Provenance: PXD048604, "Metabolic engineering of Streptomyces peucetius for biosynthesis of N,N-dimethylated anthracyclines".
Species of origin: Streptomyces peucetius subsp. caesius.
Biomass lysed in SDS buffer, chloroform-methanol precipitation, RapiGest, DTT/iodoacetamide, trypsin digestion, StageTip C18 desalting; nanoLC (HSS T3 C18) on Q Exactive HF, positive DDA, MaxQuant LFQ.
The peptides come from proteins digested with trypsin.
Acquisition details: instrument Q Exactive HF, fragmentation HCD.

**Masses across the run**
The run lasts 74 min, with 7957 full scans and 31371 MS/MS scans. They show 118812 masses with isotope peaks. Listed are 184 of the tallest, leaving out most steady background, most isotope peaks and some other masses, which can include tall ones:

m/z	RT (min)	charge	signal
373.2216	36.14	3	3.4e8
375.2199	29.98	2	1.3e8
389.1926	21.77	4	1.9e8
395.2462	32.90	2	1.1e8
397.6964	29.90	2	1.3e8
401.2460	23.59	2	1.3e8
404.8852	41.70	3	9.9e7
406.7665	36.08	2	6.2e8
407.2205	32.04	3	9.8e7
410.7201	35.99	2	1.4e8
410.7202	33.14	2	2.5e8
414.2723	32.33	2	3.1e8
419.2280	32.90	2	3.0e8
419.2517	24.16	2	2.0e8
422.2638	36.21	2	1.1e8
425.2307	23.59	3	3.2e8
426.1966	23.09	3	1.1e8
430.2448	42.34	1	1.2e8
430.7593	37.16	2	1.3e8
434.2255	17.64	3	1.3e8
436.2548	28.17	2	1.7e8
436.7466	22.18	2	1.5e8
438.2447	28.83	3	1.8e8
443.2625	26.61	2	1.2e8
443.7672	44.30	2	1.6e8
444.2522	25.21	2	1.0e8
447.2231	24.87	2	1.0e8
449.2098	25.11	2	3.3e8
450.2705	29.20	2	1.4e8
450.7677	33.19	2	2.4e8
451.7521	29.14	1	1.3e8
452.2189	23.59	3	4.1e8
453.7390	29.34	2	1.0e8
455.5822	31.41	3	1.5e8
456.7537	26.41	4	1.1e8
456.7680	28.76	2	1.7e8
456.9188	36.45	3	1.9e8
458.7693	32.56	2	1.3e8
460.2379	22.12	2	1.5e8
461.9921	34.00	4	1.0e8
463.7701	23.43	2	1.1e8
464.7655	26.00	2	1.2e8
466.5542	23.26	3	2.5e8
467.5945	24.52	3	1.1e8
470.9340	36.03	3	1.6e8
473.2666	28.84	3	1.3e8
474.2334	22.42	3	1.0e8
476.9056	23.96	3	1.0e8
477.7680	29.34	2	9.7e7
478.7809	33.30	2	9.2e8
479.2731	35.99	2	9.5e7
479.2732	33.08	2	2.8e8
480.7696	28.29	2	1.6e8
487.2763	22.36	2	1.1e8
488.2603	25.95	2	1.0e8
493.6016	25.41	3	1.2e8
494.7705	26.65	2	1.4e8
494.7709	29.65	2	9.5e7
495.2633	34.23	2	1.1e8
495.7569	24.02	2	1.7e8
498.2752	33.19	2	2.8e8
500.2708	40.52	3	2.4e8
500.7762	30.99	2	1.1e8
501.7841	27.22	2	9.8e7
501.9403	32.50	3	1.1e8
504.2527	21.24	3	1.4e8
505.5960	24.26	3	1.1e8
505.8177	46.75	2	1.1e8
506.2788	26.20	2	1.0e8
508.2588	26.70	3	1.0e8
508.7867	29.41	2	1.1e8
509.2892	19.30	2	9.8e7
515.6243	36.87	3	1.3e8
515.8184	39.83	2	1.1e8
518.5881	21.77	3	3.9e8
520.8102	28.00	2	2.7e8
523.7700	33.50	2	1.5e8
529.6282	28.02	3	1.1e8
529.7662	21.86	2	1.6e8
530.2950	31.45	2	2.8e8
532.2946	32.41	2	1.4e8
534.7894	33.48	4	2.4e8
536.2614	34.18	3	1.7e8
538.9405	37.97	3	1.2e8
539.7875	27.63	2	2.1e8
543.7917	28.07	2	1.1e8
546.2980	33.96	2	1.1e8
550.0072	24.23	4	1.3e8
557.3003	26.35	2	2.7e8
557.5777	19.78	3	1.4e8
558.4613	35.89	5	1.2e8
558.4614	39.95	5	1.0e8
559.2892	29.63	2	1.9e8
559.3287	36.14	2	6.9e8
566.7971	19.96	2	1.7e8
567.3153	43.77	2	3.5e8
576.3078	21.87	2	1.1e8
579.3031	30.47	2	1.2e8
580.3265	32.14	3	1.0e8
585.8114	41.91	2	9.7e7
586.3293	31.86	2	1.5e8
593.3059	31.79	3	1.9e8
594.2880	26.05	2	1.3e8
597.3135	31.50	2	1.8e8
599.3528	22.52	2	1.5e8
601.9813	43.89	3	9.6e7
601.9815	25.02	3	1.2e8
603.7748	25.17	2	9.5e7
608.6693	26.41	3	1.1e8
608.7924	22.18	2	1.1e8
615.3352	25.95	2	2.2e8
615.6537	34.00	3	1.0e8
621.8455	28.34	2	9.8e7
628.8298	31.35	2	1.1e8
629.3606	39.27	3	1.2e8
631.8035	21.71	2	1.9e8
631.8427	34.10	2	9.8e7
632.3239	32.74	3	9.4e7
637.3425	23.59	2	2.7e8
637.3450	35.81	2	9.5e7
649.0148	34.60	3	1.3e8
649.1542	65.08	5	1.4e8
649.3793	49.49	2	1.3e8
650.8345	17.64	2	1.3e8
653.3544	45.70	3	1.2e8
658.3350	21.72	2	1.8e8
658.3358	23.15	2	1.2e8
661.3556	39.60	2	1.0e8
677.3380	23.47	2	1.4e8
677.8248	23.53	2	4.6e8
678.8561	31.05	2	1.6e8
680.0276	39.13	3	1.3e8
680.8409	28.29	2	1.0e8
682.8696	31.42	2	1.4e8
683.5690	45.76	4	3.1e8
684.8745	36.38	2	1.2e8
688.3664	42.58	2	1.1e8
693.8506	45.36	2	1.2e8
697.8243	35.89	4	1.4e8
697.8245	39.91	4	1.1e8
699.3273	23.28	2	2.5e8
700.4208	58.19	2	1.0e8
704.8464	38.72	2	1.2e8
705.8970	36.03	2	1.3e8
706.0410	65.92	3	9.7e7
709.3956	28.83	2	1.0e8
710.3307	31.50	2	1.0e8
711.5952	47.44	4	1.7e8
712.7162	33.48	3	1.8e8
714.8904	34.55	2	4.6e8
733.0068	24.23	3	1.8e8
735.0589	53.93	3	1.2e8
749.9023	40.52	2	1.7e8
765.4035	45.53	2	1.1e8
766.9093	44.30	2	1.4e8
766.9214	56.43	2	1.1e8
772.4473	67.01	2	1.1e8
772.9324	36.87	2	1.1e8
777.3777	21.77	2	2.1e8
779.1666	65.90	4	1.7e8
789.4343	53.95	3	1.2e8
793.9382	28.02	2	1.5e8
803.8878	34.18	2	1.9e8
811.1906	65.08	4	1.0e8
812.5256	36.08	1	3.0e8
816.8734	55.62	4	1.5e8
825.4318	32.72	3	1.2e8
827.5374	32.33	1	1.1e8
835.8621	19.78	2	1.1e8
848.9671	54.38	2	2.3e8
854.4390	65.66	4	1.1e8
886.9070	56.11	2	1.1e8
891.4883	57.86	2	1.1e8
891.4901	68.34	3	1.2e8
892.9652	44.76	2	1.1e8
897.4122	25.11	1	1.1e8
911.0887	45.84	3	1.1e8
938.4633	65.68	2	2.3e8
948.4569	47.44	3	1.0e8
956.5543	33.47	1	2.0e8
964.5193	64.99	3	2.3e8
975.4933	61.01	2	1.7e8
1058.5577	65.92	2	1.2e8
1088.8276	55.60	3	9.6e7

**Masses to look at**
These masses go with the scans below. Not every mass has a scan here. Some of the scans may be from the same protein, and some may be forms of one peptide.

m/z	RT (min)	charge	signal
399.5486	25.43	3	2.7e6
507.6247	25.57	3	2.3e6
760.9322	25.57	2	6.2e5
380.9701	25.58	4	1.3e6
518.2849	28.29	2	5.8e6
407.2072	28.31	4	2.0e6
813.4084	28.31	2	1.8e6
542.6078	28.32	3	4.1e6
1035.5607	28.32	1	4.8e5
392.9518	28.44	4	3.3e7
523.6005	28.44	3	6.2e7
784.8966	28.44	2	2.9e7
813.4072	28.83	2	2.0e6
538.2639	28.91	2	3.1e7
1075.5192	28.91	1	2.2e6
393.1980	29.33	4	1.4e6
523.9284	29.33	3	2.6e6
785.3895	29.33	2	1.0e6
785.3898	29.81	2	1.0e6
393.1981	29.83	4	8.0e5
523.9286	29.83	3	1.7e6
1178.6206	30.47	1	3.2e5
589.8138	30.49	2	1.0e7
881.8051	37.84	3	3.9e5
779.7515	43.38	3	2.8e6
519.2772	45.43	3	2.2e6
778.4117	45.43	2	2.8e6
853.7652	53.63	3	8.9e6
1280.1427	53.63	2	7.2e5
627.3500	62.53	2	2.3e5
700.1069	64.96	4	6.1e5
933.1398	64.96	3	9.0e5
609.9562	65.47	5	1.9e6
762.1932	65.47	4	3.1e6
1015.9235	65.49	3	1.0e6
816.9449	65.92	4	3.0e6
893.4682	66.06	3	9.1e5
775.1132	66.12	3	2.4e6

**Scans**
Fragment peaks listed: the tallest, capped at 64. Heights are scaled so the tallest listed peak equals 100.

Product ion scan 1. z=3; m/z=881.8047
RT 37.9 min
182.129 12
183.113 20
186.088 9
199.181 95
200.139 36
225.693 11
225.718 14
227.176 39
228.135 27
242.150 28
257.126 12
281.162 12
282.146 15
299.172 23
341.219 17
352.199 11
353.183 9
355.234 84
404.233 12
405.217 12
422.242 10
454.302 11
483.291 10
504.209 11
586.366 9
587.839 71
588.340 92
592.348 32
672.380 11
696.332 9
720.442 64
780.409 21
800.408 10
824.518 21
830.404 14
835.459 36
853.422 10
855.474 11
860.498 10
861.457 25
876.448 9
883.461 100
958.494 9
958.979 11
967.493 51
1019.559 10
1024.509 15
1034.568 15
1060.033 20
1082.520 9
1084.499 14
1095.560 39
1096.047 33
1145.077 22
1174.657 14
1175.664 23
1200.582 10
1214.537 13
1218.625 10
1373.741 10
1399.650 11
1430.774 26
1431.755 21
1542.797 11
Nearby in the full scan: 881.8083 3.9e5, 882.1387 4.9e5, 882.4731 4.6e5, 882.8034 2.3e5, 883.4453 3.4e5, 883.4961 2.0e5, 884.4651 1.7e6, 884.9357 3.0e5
Peaks accounted for:
186.088  internal AN
199.181  a2
200.139  internal KA
227.176  b2
228.135  internal QV
242.150  internal IQ
257.126  internal AAN
299.172  internal QVA
341.219  internal IQV
355.234  b3
404.233  y3-H2O
405.217  y3-NH3
422.242  y3
454.302  b4
504.209  internal PDYQ
592.348  y5
720.442  y6
835.459  y7
861.457  y15 2+
958.494  y17-H2O 2+
958.979  y17-NH3 2+
967.493  y17 2+
1024.509  y18 2+
1034.568  y9
1060.033  y19 2+
1095.560  y20 2+
1145.077  y21 2+
1200.582  y22-NH3 2+
1373.741  y12
1430.774  y13
Peptide: LIQVAANPDYQGPNKAQN(deam)KGIQFK, 0.98

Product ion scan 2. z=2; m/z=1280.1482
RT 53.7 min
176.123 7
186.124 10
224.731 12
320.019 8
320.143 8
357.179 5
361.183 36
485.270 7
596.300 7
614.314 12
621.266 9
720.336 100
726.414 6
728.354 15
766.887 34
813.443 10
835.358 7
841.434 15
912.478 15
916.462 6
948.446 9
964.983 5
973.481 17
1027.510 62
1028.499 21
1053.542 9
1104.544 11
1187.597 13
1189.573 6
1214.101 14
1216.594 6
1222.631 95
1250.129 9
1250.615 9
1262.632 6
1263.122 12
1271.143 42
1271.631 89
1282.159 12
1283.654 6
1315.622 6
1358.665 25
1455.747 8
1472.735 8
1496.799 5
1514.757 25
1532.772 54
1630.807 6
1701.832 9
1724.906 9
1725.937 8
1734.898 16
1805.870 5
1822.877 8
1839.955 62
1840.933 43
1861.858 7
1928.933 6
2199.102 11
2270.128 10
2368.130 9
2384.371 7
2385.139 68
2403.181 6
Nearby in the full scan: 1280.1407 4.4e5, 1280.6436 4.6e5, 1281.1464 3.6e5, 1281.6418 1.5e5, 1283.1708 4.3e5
Peaks accounted for:
186.124  internal GK
357.179  b4
361.183  y3
485.270  b5
596.300  b6-H2O
614.314  b6
621.266  y5
720.336  y6
728.354  b7
766.887  y13 2+
813.443  a8
835.358  y7
841.434  b8
912.478  b9
916.462  y16 2+
948.446  y8
964.983  y17-NH3 2+
973.481  y17 2+
1027.510  b10
1104.544  y9
1214.101  y22-NH3 2+
1222.631  y22 2+
1271.143  precursor-H2O 2+
1271.631  precursor-NH3 2+
1315.622  y11-NH3
1455.747  b14
1514.757  y13-H2O
1532.772  y13
1701.832  y15-NH3
1724.906  b16
1839.955  b17
1928.933  y17-NH3
2199.102  b20
2270.128  b21
2368.130  b22-NH3
2385.139  b22
Peptide: DALGKENIADLSVERLDVMEADR, 0.99

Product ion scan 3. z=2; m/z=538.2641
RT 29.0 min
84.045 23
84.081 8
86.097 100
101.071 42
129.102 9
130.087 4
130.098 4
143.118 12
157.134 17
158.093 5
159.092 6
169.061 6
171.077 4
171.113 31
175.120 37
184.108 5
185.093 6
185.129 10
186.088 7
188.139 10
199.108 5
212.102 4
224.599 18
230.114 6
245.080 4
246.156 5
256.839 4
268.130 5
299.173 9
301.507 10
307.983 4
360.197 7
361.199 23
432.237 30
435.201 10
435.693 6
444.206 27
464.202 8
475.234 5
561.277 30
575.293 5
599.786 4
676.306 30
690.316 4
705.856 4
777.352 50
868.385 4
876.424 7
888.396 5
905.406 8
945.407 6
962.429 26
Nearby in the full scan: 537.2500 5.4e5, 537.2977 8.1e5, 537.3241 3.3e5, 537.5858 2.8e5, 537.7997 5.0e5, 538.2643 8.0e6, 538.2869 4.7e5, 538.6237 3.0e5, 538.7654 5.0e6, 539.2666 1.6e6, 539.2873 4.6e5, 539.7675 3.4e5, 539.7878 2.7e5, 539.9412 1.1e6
Peaks accounted for:
84.045  immonium E-H2O
86.097  immonium L/I
101.071  immonium Q
143.118  a2
158.093  y1-NH3
159.092  immonium W
171.113  b2
175.120  y1
186.088  internal GQ
212.102  internal QT-H2O
230.114  internal QT
299.173  b3
361.199  y2
432.237  y3
444.206  y7-H2O 2+
561.277  y4
676.306  y5
777.352  y6
888.396  y7-NH3
905.406  y7
945.407  y8-NH3
962.429  y8
Peptide: LGQTDEAWR, 0.99

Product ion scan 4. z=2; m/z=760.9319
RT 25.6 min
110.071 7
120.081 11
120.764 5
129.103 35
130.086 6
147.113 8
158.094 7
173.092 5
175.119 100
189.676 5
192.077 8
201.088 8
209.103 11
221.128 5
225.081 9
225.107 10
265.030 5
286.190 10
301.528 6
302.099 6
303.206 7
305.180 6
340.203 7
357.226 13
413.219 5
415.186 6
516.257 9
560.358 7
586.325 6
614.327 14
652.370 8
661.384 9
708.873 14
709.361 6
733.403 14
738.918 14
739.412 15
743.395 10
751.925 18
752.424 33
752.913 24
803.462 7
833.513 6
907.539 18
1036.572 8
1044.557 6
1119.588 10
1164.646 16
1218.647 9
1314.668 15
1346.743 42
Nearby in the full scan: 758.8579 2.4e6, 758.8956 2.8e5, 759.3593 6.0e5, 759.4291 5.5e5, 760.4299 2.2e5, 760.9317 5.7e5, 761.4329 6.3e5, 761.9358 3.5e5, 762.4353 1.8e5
Peaks accounted for:
120.081  immonium F
158.094  y1-NH3
175.119  y1
286.190  y2-NH3
340.203  b3-NH3
357.226  b3
516.257  b9-NH3 2+
560.358  y5
614.327  b5
652.370  y11-NH3 2+
743.395  b6-H2O
751.925  precursor-H2O 2+
752.424  precursor-NH3 2+
907.539  y8
1036.572  y9
1119.588  b10
1164.646  y10
1218.647  b11
1346.743  b12
Peptide: VTRQEFVTSAVKR, 0.99

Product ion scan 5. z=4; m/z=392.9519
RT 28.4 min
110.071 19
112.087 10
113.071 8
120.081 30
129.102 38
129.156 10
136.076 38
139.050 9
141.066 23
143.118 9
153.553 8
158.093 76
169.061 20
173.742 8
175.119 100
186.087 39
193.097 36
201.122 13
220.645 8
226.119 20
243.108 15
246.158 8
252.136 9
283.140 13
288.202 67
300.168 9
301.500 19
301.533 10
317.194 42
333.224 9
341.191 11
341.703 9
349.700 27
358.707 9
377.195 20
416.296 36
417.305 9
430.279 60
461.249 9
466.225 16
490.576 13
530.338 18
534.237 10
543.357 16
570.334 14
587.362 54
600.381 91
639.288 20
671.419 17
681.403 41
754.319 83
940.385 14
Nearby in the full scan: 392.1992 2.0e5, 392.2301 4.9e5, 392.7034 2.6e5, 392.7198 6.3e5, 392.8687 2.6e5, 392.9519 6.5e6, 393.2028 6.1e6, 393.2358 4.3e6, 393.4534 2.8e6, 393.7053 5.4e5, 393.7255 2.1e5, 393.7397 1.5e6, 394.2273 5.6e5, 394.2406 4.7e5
Peaks accounted for:
112.087  immonium R-NH3
120.081  immonium F
129.102  a2
136.076  immonium Y
158.093  y1-NH3
175.119  y1
288.202  y2
300.168  internal GNK
349.700  y6-H2O 2+
358.707  y6 2+
377.195  internal GYR
416.296  y3
490.576  y12 3+
530.338  y4
570.334  y5-NH3
587.362  y5
Peptide: VGYRFDDEGNKIR, 0.99

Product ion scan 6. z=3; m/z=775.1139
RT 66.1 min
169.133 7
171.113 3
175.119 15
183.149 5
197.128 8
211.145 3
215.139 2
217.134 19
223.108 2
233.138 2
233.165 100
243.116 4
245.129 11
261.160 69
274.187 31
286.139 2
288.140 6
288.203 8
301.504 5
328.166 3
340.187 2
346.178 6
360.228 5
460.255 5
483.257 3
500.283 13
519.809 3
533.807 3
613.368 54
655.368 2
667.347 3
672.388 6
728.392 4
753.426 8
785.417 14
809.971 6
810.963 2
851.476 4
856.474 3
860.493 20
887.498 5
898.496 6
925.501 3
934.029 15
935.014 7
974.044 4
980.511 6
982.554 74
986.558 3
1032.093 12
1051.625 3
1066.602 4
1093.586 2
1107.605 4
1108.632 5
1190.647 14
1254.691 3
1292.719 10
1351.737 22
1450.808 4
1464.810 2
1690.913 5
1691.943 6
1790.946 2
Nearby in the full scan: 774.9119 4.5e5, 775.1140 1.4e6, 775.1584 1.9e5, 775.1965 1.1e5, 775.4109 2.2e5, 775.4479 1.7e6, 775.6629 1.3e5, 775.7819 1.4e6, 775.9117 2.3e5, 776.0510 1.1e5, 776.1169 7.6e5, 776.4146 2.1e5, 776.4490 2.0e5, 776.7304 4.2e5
Peaks accounted for:
169.133  internal VP-CO
171.113  internal LG
175.119  y1
183.149  internal PL-CO
197.128  internal VP
211.145  internal PL
215.139  internal TL
217.134  internal PF-CO
233.165  a2
245.129  internal PF
261.160  b2
274.187  y2
286.139  internal LGD
328.166  internal PFT-H2O
340.187  internal LPE
346.178  internal PFT
360.228  b3
483.257  y4-NH3
500.283  y4
613.368  y5
655.368  y18 3+
672.388  internal PFTLGR
728.392  y6
753.426  y14 2+
785.417  y7
809.971  y15 2+
860.493  y16 2+
898.496  y8
934.029  y17 2+
974.044  y18-NH3 2+
982.554  y18 2+
1032.093  y19 2+
1066.602  b20-NH3 2+
1108.632  y10
1292.719  y12
Peptide: FIVPFTLGRPSPLLGDLPEVR, 0.99

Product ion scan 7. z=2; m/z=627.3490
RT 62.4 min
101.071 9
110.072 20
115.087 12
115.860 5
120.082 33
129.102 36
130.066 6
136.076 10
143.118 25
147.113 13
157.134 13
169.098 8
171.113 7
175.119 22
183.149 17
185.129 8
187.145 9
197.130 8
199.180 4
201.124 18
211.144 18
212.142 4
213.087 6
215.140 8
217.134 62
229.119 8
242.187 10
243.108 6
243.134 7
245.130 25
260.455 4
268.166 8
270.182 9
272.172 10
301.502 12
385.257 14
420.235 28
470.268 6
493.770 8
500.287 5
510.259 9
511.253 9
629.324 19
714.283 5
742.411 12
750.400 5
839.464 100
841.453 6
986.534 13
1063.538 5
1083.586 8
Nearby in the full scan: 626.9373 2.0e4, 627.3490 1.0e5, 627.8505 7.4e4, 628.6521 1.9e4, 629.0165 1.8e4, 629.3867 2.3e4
Peaks accounted for:
120.082  immonium F
143.118  a2
171.113  b2
175.119  y1
183.149  internal LP-CO
201.124  internal DI-CO
211.144  internal LP
215.140  internal LE-CO
217.134  internal PF-CO
229.119  internal DI
243.134  internal LE
245.130  internal PF
268.166  b3
272.172  y2
385.257  y3
420.235  y7 2+
493.770  y8 2+
500.287  y4
629.324  y5
742.411  y6
839.464  y7
986.534  y8
1083.586  y9
Peptide: GLPFPLEDIPR, 0.99

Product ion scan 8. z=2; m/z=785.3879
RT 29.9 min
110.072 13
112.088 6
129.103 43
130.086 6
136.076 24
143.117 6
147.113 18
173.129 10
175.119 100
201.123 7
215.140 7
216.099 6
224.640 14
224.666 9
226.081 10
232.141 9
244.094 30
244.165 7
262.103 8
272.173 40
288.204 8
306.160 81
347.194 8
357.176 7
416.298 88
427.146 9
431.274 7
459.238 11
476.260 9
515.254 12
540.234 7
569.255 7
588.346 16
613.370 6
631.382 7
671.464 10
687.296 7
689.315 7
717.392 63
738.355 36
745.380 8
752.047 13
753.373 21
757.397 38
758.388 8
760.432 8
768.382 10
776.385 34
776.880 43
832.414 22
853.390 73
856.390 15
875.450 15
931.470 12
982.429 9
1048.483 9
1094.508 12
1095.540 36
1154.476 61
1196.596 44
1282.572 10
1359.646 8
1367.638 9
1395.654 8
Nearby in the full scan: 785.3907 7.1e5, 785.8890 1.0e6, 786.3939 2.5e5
Relative to scan 5, the neutral mass is about 0.98 Da heavier. The peaks in common include that scan's y1, y2 and y3. Shifted by that mass: that scan's y5 to 588.346.
Peaks accounted for:
112.088  immonium R-NH3
129.103  a2
136.076  immonium Y
175.119  y1
288.204  y2
416.298  y3
459.238  b4-NH3
476.260  b4
588.346  y5
689.315  b12-H2O 2+
717.392  y6
738.355  b6
776.385  precursor-H2O 2+
776.880  precursor-NH3 2+
832.414  y7
853.390  b7
982.429  b8
1094.508  y9
1154.476  b10
1282.572  b11
1395.654  b12
Peptide: VGYRFDDEGN(deam)KIR, 0.99

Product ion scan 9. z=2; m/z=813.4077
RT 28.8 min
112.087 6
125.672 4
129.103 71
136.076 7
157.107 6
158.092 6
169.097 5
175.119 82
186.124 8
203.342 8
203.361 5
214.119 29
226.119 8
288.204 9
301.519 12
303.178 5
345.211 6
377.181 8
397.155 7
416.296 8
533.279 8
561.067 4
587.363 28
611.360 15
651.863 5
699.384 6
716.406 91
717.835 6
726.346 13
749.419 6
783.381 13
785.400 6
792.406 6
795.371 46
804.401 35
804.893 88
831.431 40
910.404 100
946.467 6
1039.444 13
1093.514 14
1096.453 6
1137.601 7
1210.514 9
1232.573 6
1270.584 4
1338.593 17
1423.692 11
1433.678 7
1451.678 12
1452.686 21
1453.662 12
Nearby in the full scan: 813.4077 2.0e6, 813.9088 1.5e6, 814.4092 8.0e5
Compared with scan 5, the neutral mass is about 57.02 Da heavier. Recurring here: scan 5's y1, y2, y3 and y5.
Peaks accounted for:
112.087  immonium R-NH3
129.103  a1
136.076  immonium Y
157.107  y1-H2O
158.092  y1-NH3
175.119  y1
186.124  a2
214.119  b2
288.204  y2
377.181  b3
416.296  y3
533.279  b4
587.363  y5
699.384  y6-NH3
716.406  y6
717.835  b12-NH3 2+
726.346  b12 2+
795.371  b6
804.401  precursor-H2O 2+
804.893  precursor-NH3 2+
831.431  y7
910.404  b7
946.467  y8
1039.444  b8
1093.514  y9
1096.453  b9
1210.514  b10
1338.593  b11
1423.692  a12
1433.678  b12-H2O
1451.678  b12
1452.686  y12-NH3
Peptide: (cam)-VGYRFDDEGNKIR, 0.70

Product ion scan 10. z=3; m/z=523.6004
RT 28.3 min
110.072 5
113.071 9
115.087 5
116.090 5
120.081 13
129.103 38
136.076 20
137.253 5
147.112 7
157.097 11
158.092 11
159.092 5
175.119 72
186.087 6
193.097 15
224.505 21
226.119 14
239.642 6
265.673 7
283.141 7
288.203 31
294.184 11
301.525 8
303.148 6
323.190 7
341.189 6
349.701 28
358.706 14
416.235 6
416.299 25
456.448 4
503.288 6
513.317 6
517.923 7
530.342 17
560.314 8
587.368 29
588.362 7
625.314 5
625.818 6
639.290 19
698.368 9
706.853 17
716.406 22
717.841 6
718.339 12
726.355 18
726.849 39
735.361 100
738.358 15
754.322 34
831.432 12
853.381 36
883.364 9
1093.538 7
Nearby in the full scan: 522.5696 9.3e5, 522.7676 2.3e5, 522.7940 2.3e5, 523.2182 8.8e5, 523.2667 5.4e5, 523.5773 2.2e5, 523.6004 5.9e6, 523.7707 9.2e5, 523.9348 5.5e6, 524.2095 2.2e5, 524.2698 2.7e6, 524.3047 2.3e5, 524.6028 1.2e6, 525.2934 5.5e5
Same neutral mass as scan 5, in a different charge state and at about the same time. The peaks in common include that scan's y1, y2, y3, y4, y5 and y6 2+.
Peaks accounted for:
120.081  immonium F
129.103  a2
136.076  immonium Y
157.097  b2
158.092  y1-NH3
175.119  y1
265.673  y4 2+
288.203  y2
294.184  y5 2+
349.701  y6-H2O 2+
358.706  y6 2+
416.299  y3
513.317  y4-NH3
517.923  precursor-NH3 3+
530.342  y4
587.368  y5
625.314  y10 2+
625.818  y10 2+ iso1
706.853  y11 2+
716.406  y6
726.355  y12-H2O 2+
726.849  y12-NH3 2+
735.361  y12 2+
738.358  b6
831.432  y7
853.381  b7
Peptide: VGYRFDDEGNKIR, 0.99

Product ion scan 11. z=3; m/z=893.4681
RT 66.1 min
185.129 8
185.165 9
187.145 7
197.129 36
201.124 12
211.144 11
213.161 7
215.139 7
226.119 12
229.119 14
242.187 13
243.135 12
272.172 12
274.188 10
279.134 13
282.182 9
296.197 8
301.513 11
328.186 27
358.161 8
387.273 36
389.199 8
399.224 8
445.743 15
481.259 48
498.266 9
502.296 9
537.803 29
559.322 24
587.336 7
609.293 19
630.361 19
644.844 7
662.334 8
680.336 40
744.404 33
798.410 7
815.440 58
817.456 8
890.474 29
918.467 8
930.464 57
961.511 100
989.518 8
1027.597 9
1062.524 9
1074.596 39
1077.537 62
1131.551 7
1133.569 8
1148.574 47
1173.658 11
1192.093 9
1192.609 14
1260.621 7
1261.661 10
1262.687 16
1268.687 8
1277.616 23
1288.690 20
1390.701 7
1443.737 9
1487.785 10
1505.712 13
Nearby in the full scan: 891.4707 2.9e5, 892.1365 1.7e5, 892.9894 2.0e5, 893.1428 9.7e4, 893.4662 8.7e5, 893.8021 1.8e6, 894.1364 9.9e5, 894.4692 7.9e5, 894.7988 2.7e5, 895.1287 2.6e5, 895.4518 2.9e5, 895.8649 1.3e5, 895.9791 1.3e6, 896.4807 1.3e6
Peaks accounted for:
185.129  internal LA
185.165  internal IV-CO
201.124  internal LD-CO
211.144  internal PL
213.161  internal IV
215.139  internal LE-CO
226.119  b3-H2O
229.119  internal LD
243.135  internal LE
274.188  y2
282.182  internal APL
328.186  internal IVD
358.161  internal DLE
387.273  y3
389.199  b8 2+
399.224  y8-H2O 2+
445.743  b9 2+
481.259  b10 2+
502.296  y4
537.803  b11 2+
559.322  y5
587.336  b12 2+
609.293  b6
630.361  y6
644.844  b13 2+
662.334  b7-H2O
680.336  b7
744.404  y7
798.410  y8-NH3
815.440  y8
890.474  b9
930.464  y9
961.511  b10
1074.596  b11
1077.537  y10
1131.551  y11-NH3
1148.574  y11
1173.658  b12
1277.616  y12
1288.690  b13
1390.701  y13
1505.712  y14
Peptide: ATAHLDAPLAIVDLEAFDANAGDLVR, 0.99

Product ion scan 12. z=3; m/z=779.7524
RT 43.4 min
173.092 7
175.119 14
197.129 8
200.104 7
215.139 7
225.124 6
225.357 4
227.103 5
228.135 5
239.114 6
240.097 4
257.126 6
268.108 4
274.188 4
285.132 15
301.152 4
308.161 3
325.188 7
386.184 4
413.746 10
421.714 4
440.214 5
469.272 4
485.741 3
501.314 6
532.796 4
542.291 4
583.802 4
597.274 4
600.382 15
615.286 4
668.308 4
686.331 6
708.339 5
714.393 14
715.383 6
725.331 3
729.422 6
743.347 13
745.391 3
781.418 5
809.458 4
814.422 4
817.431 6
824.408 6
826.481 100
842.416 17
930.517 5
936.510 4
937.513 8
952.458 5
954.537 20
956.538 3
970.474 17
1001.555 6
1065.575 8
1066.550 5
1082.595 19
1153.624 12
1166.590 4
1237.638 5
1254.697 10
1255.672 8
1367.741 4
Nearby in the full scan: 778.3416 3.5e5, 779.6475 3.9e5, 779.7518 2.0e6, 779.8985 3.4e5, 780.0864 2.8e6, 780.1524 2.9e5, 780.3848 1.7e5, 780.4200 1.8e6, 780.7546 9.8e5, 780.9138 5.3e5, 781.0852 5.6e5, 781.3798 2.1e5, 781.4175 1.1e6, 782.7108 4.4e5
Peaks accounted for:
173.092  internal TA
175.119  y1
197.129  internal LT-H2O
200.104  internal AQ
215.139  internal LT
227.103  internal PE
228.135  internal VQ
239.114  internal HT
257.126  internal QQ
274.188  y2
285.132  b2
301.152  internal QTA
386.184  b3
413.746  y7 2+
421.714  b8 2+
440.214  internal PEVN
485.741  b9 2+
501.314  y4
532.796  y9-H2O 2+
542.291  b10 2+
583.802  b11-H2O 2+
597.274  b5-H2O
600.382  y5
615.286  b5
668.308  b6-H2O
686.331  b6
725.331  b7-H2O
729.422  y6
743.347  b7
809.458  y7-NH3
814.422  a8
824.408  b8-H2O
826.481  y7
842.416  b8
936.510  y8-H2O
937.513  y8-NH3
952.458  b9-H2O
954.537  y8
970.474  b9
1065.575  y9-NH3
1066.550  b10-NH3
1082.595  y9
1153.624  y10
1166.590  b11-H2O
1237.638  b12-H2O
1254.697  y11
1367.741  y12
Peptide: FHTQTAGVQLTAQQPEVNLVR, 0.99
Protein: Methylmalonyl-CoA mutase family protein (OGH68_22750, A0ABY6ICS5)

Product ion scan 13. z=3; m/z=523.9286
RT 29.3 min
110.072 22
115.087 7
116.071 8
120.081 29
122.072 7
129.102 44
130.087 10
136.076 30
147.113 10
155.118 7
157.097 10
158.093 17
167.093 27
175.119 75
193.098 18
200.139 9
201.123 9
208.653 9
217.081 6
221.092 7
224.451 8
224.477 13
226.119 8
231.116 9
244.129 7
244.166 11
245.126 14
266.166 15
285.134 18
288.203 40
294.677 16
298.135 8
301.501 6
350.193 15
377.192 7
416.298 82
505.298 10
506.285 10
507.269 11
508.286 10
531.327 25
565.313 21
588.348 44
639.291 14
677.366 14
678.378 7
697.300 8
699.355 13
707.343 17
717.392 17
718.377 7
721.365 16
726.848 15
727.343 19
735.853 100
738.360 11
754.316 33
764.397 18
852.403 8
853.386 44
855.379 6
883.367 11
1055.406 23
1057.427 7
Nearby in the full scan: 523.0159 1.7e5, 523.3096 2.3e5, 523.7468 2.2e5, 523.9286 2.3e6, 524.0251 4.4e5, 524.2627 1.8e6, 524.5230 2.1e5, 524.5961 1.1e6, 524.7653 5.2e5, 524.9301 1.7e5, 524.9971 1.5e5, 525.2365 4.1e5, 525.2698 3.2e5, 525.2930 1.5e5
Same neutral mass as scan 8, at another charge. The peaks in common include that scan's b6, b7, y1, y2, y3, y5 and y6.
Peaks accounted for:
120.081  immonium F
129.102  a2
136.076  immonium Y
157.097  b2
158.093  y1-NH3
175.119  y1
193.098  internal GY-CO
200.139  y3-NH3 2+
208.653  y3 2+
221.092  internal GY
244.129  internal N(deam)K
266.166  y4 2+
288.203  y2
294.677  y5 2+
350.193  y6-H2O 2+
377.192  internal GYR
416.298  y3
531.327  y4
588.348  y5
707.343  y11 2+
717.392  y6
726.848  y12-H2O 2+
727.343  y12-NH3 2+
735.853  y12 2+
738.360  b6
853.386  b7
Peptide: VGYRFDDEGN(deam)KIR, 0.99

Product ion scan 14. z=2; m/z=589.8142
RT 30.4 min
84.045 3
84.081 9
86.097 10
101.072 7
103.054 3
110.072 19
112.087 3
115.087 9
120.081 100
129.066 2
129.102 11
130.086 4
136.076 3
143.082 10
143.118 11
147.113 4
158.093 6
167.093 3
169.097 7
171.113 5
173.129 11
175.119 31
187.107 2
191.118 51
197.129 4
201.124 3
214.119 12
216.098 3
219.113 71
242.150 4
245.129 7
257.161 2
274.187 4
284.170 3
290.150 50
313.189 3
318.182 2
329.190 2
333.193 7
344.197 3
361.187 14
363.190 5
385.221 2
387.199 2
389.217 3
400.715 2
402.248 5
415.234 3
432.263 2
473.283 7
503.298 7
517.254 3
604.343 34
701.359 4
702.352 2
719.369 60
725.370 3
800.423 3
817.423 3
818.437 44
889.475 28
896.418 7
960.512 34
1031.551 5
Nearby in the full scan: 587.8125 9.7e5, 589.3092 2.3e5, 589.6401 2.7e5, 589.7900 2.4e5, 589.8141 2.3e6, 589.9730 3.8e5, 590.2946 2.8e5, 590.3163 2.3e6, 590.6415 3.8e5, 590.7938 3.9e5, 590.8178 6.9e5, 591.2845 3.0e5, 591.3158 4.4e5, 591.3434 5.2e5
Peaks accounted for:
84.045  immonium Q-NH3
101.072  immonium Q
112.087  immonium R-NH3
115.087  internal AA-CO
120.081  immonium F
143.082  internal AA
143.118  internal AV-CO
158.093  y1-NH3
171.113  internal AV
175.119  y1
191.118  a2
214.119  internal AAA
219.113  b2
242.150  internal AAV
257.161  y2-NH3
274.187  y2
290.150  b3
313.189  internal AAAV
333.193  a4
361.187  b4
385.221  y3-NH3
400.715  y7-H2O 2+
402.248  y3
503.298  y4
604.343  y5
701.359  y6-H2O
719.369  y6
800.423  y7-H2O
818.437  y7
889.475  y8
960.512  y9
1031.551  y10
Peptide: FAAAVDTTQVR, 0.99

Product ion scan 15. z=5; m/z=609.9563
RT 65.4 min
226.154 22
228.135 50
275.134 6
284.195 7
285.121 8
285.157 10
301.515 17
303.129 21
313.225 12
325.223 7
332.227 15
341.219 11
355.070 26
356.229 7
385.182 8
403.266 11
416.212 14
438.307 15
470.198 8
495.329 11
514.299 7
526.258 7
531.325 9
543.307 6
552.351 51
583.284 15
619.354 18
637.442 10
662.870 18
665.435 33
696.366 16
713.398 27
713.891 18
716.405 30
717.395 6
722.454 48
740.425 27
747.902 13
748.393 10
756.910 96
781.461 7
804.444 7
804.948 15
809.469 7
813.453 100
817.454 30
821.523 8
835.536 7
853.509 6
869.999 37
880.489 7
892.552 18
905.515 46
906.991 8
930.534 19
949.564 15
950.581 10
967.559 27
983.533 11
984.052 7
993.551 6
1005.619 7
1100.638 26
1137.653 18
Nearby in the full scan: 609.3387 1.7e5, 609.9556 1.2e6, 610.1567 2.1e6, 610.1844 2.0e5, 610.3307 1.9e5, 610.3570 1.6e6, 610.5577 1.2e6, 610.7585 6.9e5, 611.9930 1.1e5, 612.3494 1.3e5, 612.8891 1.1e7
Peaks accounted for:
226.154  internal PK
228.135  internal NL
275.134  a3
284.195  internal VAI
285.121  b3-H2O
285.157  internal GGLG
303.129  b3
325.223  internal PKV
332.227  y3
341.219  internal LGGL
385.182  internal GQQA
403.266  y4
416.212  b4
438.307  internal LPKV
495.329  internal PKVLG
514.299  y5-NH3
531.325  y5
552.351  internal PKVLGG
619.354  y12 2+
662.870  y13 2+
713.398  y14 2+
716.405  y7
740.425  b7
747.902  y15-H2O 2+
748.393  y15-NH3 2+
756.910  y15 2+
804.444  y16-H2O 2+
804.948  y16-NH3 2+
813.453  y16 2+
817.454  y8
853.509  b8
869.999  y17 2+
905.515  y18 2+
930.534  y9
949.564  b10-H2O
967.559  b10
993.551  b21-NH3 2+
1100.638  y11
1137.653  b12
Peptide: STNLPKVLGGLGVAIISTSHGLLTGQQAGKK, 0.99

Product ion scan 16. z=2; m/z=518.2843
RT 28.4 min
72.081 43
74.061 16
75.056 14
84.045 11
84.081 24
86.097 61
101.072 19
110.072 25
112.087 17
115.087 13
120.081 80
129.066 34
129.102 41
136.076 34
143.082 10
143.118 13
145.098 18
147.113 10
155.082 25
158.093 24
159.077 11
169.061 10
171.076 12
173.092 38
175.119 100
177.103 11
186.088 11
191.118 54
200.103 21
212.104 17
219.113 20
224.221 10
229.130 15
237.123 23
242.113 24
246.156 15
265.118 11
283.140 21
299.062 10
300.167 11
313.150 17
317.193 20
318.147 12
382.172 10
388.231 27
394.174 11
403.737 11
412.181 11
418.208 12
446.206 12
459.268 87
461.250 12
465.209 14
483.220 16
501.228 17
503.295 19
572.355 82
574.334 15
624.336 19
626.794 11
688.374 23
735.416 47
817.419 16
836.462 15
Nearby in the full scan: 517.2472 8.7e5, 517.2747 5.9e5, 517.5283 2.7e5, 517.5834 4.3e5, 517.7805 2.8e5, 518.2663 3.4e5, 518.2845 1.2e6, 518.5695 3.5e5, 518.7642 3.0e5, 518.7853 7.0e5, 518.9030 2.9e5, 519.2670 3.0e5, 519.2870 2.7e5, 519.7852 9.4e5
Peaks accounted for:
74.061  immonium T
86.097  immonium L/I
101.072  a2
112.087  immonium R-NH3
115.087  internal AA-CO
129.066  b2
136.076  immonium Y
143.082  internal AA
145.098  internal AT-CO
155.082  internal AT-H2O
158.093  y1-NH3
173.092  internal AT
175.119  y1
200.103  b3
229.130  y2-NH3
237.123  internal TY-CO
246.156  y2
265.118  internal TY
283.140  b4-H2O
300.167  y3-NH3
317.193  y3
388.231  y4
446.206  b5-H2O
459.268  y5
572.355  y6
735.416  y7
836.462  y8
Peptide: AGATYIAAAAR, 0.99

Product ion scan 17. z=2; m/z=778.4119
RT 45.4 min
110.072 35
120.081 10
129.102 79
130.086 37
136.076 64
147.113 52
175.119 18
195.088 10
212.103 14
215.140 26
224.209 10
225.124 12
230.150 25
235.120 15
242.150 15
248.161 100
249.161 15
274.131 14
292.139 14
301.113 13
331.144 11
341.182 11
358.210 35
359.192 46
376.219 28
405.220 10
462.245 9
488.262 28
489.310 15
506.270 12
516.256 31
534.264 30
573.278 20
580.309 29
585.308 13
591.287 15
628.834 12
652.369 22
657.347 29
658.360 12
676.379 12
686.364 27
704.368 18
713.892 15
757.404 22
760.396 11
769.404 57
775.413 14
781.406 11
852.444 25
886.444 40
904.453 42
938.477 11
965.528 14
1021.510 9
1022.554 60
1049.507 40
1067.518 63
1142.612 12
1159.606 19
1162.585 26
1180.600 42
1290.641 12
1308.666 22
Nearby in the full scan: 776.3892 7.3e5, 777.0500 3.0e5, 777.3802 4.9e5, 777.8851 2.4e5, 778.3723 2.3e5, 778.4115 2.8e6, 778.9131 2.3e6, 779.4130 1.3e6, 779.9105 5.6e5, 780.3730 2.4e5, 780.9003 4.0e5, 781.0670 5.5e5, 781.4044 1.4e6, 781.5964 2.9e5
Peaks accounted for:
110.072  immonium H
129.102  y1-H2O
130.086  y1-NH3
136.076  immonium Y
147.113  y1
195.088  internal HG
215.140  a2
225.124  b2-H2O
230.150  y2-H2O
235.120  internal PH
242.150  internal LQ
248.161  y2
292.139  internal GPH
358.210  y3-H2O
359.192  y3-NH3
376.219  y3
489.310  y4
506.270  a5
516.256  b5-H2O
534.264  b5
573.278  b6-H2O
580.309  y10 2+
591.287  b6
628.834  y11 2+
652.369  y5
657.347  y12 2+
676.379  a7
686.364  b7-H2O
704.368  b7
713.892  y13 2+
757.404  b8-H2O
769.404  precursor-H2O 2+
775.413  b8
781.406  y6
852.444  y7
886.444  b9-H2O
904.453  b9
965.528  y8
1022.554  y9
1049.507  b10-H2O
1067.518  b10
1159.606  y10
1162.585  b11-H2O
1180.600  b11
1290.641  b12-H2O
1308.666  b12
Peptide: ELGPHGLAEYLQTK, 0.99

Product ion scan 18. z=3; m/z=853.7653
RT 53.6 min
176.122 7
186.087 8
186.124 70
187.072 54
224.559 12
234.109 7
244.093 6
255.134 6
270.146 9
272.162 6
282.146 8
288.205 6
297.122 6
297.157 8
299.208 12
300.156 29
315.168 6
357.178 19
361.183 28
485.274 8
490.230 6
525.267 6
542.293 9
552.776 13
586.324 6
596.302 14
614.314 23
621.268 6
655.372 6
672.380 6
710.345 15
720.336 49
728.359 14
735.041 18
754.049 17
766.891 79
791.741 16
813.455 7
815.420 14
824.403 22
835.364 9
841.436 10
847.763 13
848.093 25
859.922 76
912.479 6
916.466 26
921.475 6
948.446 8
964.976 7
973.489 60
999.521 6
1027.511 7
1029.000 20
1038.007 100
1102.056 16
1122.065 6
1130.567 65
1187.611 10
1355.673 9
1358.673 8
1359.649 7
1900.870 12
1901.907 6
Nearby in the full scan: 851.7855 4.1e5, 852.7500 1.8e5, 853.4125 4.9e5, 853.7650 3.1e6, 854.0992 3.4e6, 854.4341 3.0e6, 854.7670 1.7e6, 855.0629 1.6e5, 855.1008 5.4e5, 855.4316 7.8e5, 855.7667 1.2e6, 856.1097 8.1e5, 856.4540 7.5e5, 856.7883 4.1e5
Same neutral mass as scan 2, in a different charge state and at about the same time. The peaks in common include that scan's y3, y5, y6, y7, y8, y13 2+, y16 2+ and y17 2+.
Peaks accounted for:
186.124  internal GK
187.072  b2
244.093  internal EN
272.162  a3
282.146  b3-H2O
297.157  internal GKE-H2O
299.208  internal LGK
300.156  b3
315.168  internal GKE
357.178  b4
361.183  y3
485.274  b5
490.230  y4
552.776  y9 2+
586.324  a6
596.302  b6-H2O
614.314  b6
621.268  y5
710.345  y12 2+
720.336  y6
728.359  b7
754.049  y20 3+
766.891  y13 2+
791.741  y21 3+
815.420  y22 3+
824.403  y14 2+
835.364  y7
841.436  b8
847.763  precursor-H2O 3+
848.093  precursor-NH3 3+
859.922  y15 2+
912.479  b9
916.466  y16 2+
948.446  y8
964.976  y17-NH3 2+
973.489  y17 2+
1027.511  b10
1029.000  y18-H2O 2+
1038.007  y18 2+
1102.056  y19 2+
1122.065  y20-NH3 2+
1130.567  y20 2+
Peptide: DALGKENIADLSVERLDVMEADR, 0.99

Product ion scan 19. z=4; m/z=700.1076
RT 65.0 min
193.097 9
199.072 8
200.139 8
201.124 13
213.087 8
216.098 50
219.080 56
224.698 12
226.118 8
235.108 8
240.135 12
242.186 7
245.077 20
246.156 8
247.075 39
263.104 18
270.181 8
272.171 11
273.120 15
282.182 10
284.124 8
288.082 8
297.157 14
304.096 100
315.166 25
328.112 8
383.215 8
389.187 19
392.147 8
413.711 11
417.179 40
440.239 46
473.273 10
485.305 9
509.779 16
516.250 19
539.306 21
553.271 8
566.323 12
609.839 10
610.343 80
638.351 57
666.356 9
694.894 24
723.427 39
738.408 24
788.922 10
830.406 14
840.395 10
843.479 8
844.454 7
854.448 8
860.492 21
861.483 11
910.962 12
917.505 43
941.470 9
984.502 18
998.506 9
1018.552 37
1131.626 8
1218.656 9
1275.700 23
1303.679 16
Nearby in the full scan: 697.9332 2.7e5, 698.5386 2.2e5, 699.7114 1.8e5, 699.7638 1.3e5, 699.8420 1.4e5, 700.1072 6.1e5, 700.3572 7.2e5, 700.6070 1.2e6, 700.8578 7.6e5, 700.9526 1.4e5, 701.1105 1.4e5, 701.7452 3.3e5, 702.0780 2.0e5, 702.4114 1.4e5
Peaks accounted for:
201.124  internal SL
216.098  internal SQ
219.080  a2
235.108  internal FD-CO
245.077  internal DE
246.156  y2
247.075  b2
263.104  internal FD
270.181  internal GLV
297.157  y6-NH3 2+
304.096  b3
315.166  internal VSQ
383.215  y3
389.187  a4
392.147  internal FDE
417.179  b4
440.239  y4
509.779  y10 2+
516.250  b5
539.306  y5
566.323  y11 2+
609.839  y12 2+
610.343  y6
638.351  y13 2+
694.894  y14 2+
723.427  y7
738.408  y15 2+
788.922  y16 2+
830.406  b8
844.454  y17-H2O 2+
860.492  y8
910.962  y18 2+
917.505  y9
984.502  y19 2+
1018.552  y10
1131.626  y11
1218.656  y12
1275.700  y13
Peptide: DMGLVSQVFDETSLGSLTGHIAVGHAR, 0.99

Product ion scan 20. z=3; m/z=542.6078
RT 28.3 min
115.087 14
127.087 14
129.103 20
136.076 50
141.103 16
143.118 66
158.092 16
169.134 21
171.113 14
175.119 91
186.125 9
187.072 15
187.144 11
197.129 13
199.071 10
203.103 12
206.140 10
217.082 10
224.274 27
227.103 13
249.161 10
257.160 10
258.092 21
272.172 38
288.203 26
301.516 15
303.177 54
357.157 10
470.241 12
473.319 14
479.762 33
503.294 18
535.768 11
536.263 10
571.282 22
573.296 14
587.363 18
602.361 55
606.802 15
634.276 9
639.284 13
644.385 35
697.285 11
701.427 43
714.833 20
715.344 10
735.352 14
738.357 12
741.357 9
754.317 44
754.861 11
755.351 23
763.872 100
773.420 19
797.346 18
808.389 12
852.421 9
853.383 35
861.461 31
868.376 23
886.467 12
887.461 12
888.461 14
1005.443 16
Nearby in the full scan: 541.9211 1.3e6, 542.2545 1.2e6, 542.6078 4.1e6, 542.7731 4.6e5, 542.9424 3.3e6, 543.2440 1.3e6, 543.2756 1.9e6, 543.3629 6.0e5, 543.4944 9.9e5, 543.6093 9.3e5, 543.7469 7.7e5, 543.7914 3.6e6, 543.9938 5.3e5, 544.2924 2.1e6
Against scan 10, the neutral mass is about 57.02 Da heavier. Recurring here: scan 10's b6, b7, y1 and y2. Shifted by that mass: that scan's y3 to 473.319, y4 to 587.363, y5 to 644.385, y6 to 773.420, y7 to 888.461.
Peaks accounted for:
129.103  a2
136.076  immonium Y
158.092  y1-NH3
175.119  y1
288.203  y2
473.319  y3
587.363  y4
644.385  y5
735.352  y11 2+
738.357  b6
754.861  y12-H2O 2+
755.351  y12-NH3 2+
763.872  y12 2+
773.420  y6
853.383  b7
888.461  y7
Peptide: VGYRFDDEGNK(cam)IR, 0.90

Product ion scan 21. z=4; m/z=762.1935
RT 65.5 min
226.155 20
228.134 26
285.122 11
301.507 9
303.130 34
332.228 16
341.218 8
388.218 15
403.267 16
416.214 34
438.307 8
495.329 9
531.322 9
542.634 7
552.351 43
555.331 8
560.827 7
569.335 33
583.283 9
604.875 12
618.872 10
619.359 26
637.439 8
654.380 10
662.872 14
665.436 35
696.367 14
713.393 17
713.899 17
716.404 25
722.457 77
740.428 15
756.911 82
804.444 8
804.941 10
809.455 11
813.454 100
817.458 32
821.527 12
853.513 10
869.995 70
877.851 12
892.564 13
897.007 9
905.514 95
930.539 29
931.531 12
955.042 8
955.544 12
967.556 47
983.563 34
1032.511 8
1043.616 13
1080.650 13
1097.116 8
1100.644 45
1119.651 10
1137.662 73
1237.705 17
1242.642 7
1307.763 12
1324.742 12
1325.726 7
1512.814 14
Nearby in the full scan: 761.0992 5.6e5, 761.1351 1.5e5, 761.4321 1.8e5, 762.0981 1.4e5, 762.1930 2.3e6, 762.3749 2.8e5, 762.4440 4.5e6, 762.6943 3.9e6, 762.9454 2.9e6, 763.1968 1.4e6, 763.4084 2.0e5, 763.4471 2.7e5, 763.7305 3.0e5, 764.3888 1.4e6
The same neutral mass as scan 15, in a different charge state and at about the same time. The peaks in common include scan 15's y11, y12 2+, y13 2+, y14 2+, y15 2+, y16 2+, y17 2+ and y18 2+.
Peaks accounted for:
226.155  internal PK
228.134  internal NL
285.122  b3-H2O
303.130  b3
332.228  y3
341.218  internal LGGL
388.218  a4
403.267  y4
416.214  b4
438.307  internal LPKV
495.329  internal PKVLG
531.322  y5
542.634  y16 3+
552.351  internal PKVLGG
560.827  b12-NH3 2+
569.335  b12 2+
618.872  b13 2+
619.359  y12 2+
654.380  b14 2+
662.872  y13 2+
713.393  y14 2+
713.899  y14 2+ iso1
716.404  y7
740.428  b7
756.911  y15 2+
804.444  y16-H2O 2+
804.941  y16-NH3 2+
813.454  y16 2+
817.458  y8
853.513  b8
869.995  y17 2+
897.007  y18-NH3 2+
905.514  y18 2+
930.539  y9
955.042  y19 2+
955.544  y19 2+ iso1
967.556  b10
983.563  y20 2+
1043.616  y10
1080.650  b11
1097.116  y23 2+
1100.644  y11
1119.651  b12-H2O
1137.662  b12
1237.705  y12
1307.763  b14
1324.742  y13
1512.814  y15
Peptide: STNLPKVLGGLGVAIISTSHGLLTGQQAGKK, 0.99

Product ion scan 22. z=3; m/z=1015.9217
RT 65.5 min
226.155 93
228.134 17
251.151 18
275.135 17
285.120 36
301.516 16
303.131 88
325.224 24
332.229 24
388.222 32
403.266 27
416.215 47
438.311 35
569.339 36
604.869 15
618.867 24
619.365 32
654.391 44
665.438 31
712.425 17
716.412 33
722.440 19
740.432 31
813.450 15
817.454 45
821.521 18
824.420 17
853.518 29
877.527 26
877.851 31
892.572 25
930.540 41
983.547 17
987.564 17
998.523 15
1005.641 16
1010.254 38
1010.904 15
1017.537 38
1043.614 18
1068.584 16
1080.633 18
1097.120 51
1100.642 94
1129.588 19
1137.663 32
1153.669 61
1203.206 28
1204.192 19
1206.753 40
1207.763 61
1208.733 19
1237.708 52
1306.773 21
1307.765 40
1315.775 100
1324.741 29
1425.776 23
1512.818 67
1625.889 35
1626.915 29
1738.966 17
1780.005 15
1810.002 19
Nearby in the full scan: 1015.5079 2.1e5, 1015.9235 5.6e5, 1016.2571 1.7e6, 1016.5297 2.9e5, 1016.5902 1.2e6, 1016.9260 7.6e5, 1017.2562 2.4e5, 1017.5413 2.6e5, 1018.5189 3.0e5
The same neutral mass as scan 21, in a different charge state and at about the same time. The peaks in common include that scan's y11, y12, y12 2+, y13, y15, y16 2+, y20 2+ and y23 2+.
Peaks accounted for:
226.155  internal PK
228.134  internal NL
275.135  a3
285.120  b3-H2O
303.131  b3
325.224  internal PKV
332.229  y3
388.222  a4
403.266  y4
416.215  b4
438.311  internal LPKV
569.339  b12 2+
618.867  b13 2+
619.365  y12 2+
654.391  b14 2+
716.412  y7
740.432  b7
813.450  y16 2+
817.454  y8
853.518  b8
930.540  y9
983.547  y20 2+
1010.254  precursor-NH3 3+
1043.614  y10
1080.633  b11
1097.120  y23 2+
1100.642  y11
1137.663  b12
1153.669  y24 2+
1203.206  y25 2+
1237.708  y12
1306.773  y27-H2O 2+
1307.765  b14
1315.775  y27 2+
1324.741  y13
1425.776  y14
1512.818  y15
1625.889  y16
1738.966  y17
1810.002  y18
Peptide: STNLPKVLGGLGVAIISTSHGLLTGQQAGKK, 0.99

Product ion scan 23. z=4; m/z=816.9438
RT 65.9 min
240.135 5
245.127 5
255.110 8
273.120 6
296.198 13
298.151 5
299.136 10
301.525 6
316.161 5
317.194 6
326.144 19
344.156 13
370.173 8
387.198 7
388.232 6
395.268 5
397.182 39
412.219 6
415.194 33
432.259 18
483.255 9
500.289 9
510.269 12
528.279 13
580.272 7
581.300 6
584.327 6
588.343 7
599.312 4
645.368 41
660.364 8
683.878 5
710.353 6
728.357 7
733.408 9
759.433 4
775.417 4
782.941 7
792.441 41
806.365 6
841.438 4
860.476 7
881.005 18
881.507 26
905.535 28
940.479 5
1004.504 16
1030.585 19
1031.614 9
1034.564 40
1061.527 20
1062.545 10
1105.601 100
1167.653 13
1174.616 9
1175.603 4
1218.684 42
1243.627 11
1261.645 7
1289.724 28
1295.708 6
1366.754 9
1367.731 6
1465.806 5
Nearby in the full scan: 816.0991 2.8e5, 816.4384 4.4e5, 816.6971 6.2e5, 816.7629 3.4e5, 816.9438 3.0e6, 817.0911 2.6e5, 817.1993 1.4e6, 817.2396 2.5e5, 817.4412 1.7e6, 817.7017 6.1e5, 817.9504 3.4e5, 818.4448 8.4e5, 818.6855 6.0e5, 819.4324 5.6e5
Peaks accounted for:
296.198  internal PVV
432.259  y4
580.272  b5
584.327  y11 2+
660.364  y6
683.878  y13 2+
733.408  y14 2+
759.433  y7
782.941  y15 2+
806.365  b7
841.438  b16-H2O 2+
860.476  y8
881.005  y17 2+
881.507  y17 2+ iso1
1004.504  b9
1030.585  y10
1061.527  b10
1167.653  y11
1174.616  b11
1243.627  b12-H2O
1261.645  b12
1295.708  y12
1366.754  y13
1465.806  y14
Peptide: LVDDHPEVVGISLEPVVVAQHGLTVLDASVR at M+1, 0.90

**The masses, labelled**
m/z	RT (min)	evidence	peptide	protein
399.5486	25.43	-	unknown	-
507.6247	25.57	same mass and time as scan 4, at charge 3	VTRQEFVTSAVKR	-
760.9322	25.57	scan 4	VTRQEFVTSAVKR	-
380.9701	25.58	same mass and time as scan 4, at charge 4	VTRQEFVTSAVKR	-
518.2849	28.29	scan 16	AGATYIAAAAR	-
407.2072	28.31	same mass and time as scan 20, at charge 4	VGYRFDDEGNK(cam)IR	-
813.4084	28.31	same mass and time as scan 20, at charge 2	VGYRFDDEGNK(cam)IR	-
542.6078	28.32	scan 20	VGYRFDDEGNK(cam)IR	-
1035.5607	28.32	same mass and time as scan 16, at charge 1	AGATYIAAAAR	-
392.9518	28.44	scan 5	VGYRFDDEGNKIR	-
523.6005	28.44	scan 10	VGYRFDDEGNKIR	-
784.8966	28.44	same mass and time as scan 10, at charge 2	VGYRFDDEGNKIR	-
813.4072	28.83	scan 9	(cam)-VGYRFDDEGNKIR (uncertain)	-
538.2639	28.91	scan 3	LGQTDEAWR	-
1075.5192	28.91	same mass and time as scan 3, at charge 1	LGQTDEAWR	-
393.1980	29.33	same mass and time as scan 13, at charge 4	VGYRFDDEGN(deam)KIR	-
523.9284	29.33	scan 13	VGYRFDDEGN(deam)KIR	-
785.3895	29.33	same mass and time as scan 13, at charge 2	VGYRFDDEGN(deam)KIR	-
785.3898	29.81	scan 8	VGYRFDDEGN(deam)KIR	-
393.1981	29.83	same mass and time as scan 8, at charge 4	VGYRFDDEGN(deam)KIR	-
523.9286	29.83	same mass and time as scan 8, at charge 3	VGYRFDDEGN(deam)KIR	-
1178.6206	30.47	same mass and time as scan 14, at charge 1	FAAAVDTTQVR	-
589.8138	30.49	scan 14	FAAAVDTTQVR	-
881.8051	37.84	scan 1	LIQVAANPDYQGPNKAQN(deam)KGIQFK	-
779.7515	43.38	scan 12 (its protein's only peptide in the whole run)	FHTQTAGVQLTAQQPEVNLVR	Methylmalonyl-CoA mutase family protein (A0ABY6ICS5) (rests on one peptide)
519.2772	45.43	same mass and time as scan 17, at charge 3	ELGPHGLAEYLQTK	-
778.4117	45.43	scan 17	ELGPHGLAEYLQTK	-
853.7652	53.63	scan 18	DALGKENIADLSVERLDVMEADR	-
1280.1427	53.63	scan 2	DALGKENIADLSVERLDVMEADR	-
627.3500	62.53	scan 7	GLPFPLEDIPR	-
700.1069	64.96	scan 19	DMGLVSQVFDETSLGSLTGHIAVGHAR	-
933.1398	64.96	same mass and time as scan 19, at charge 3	DMGLVSQVFDETSLGSLTGHIAVGHAR	-
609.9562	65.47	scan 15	STNLPKVLGGLGVAIISTSHGLLTGQQAGKK	-
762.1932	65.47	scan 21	STNLPKVLGGLGVAIISTSHGLLTGQQAGKK	-
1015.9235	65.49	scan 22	STNLPKVLGGLGVAIISTSHGLLTGQQAGKK	-
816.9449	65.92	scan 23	LVDDHPEVVGISLEPVVVAQHGLTVLDASVR at M+1	-
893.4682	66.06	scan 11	ATAHLDAPLAIVDLEAFDANAGDLVR	-
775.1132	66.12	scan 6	FIVPFTLGRPSPLLGDLPEVR	-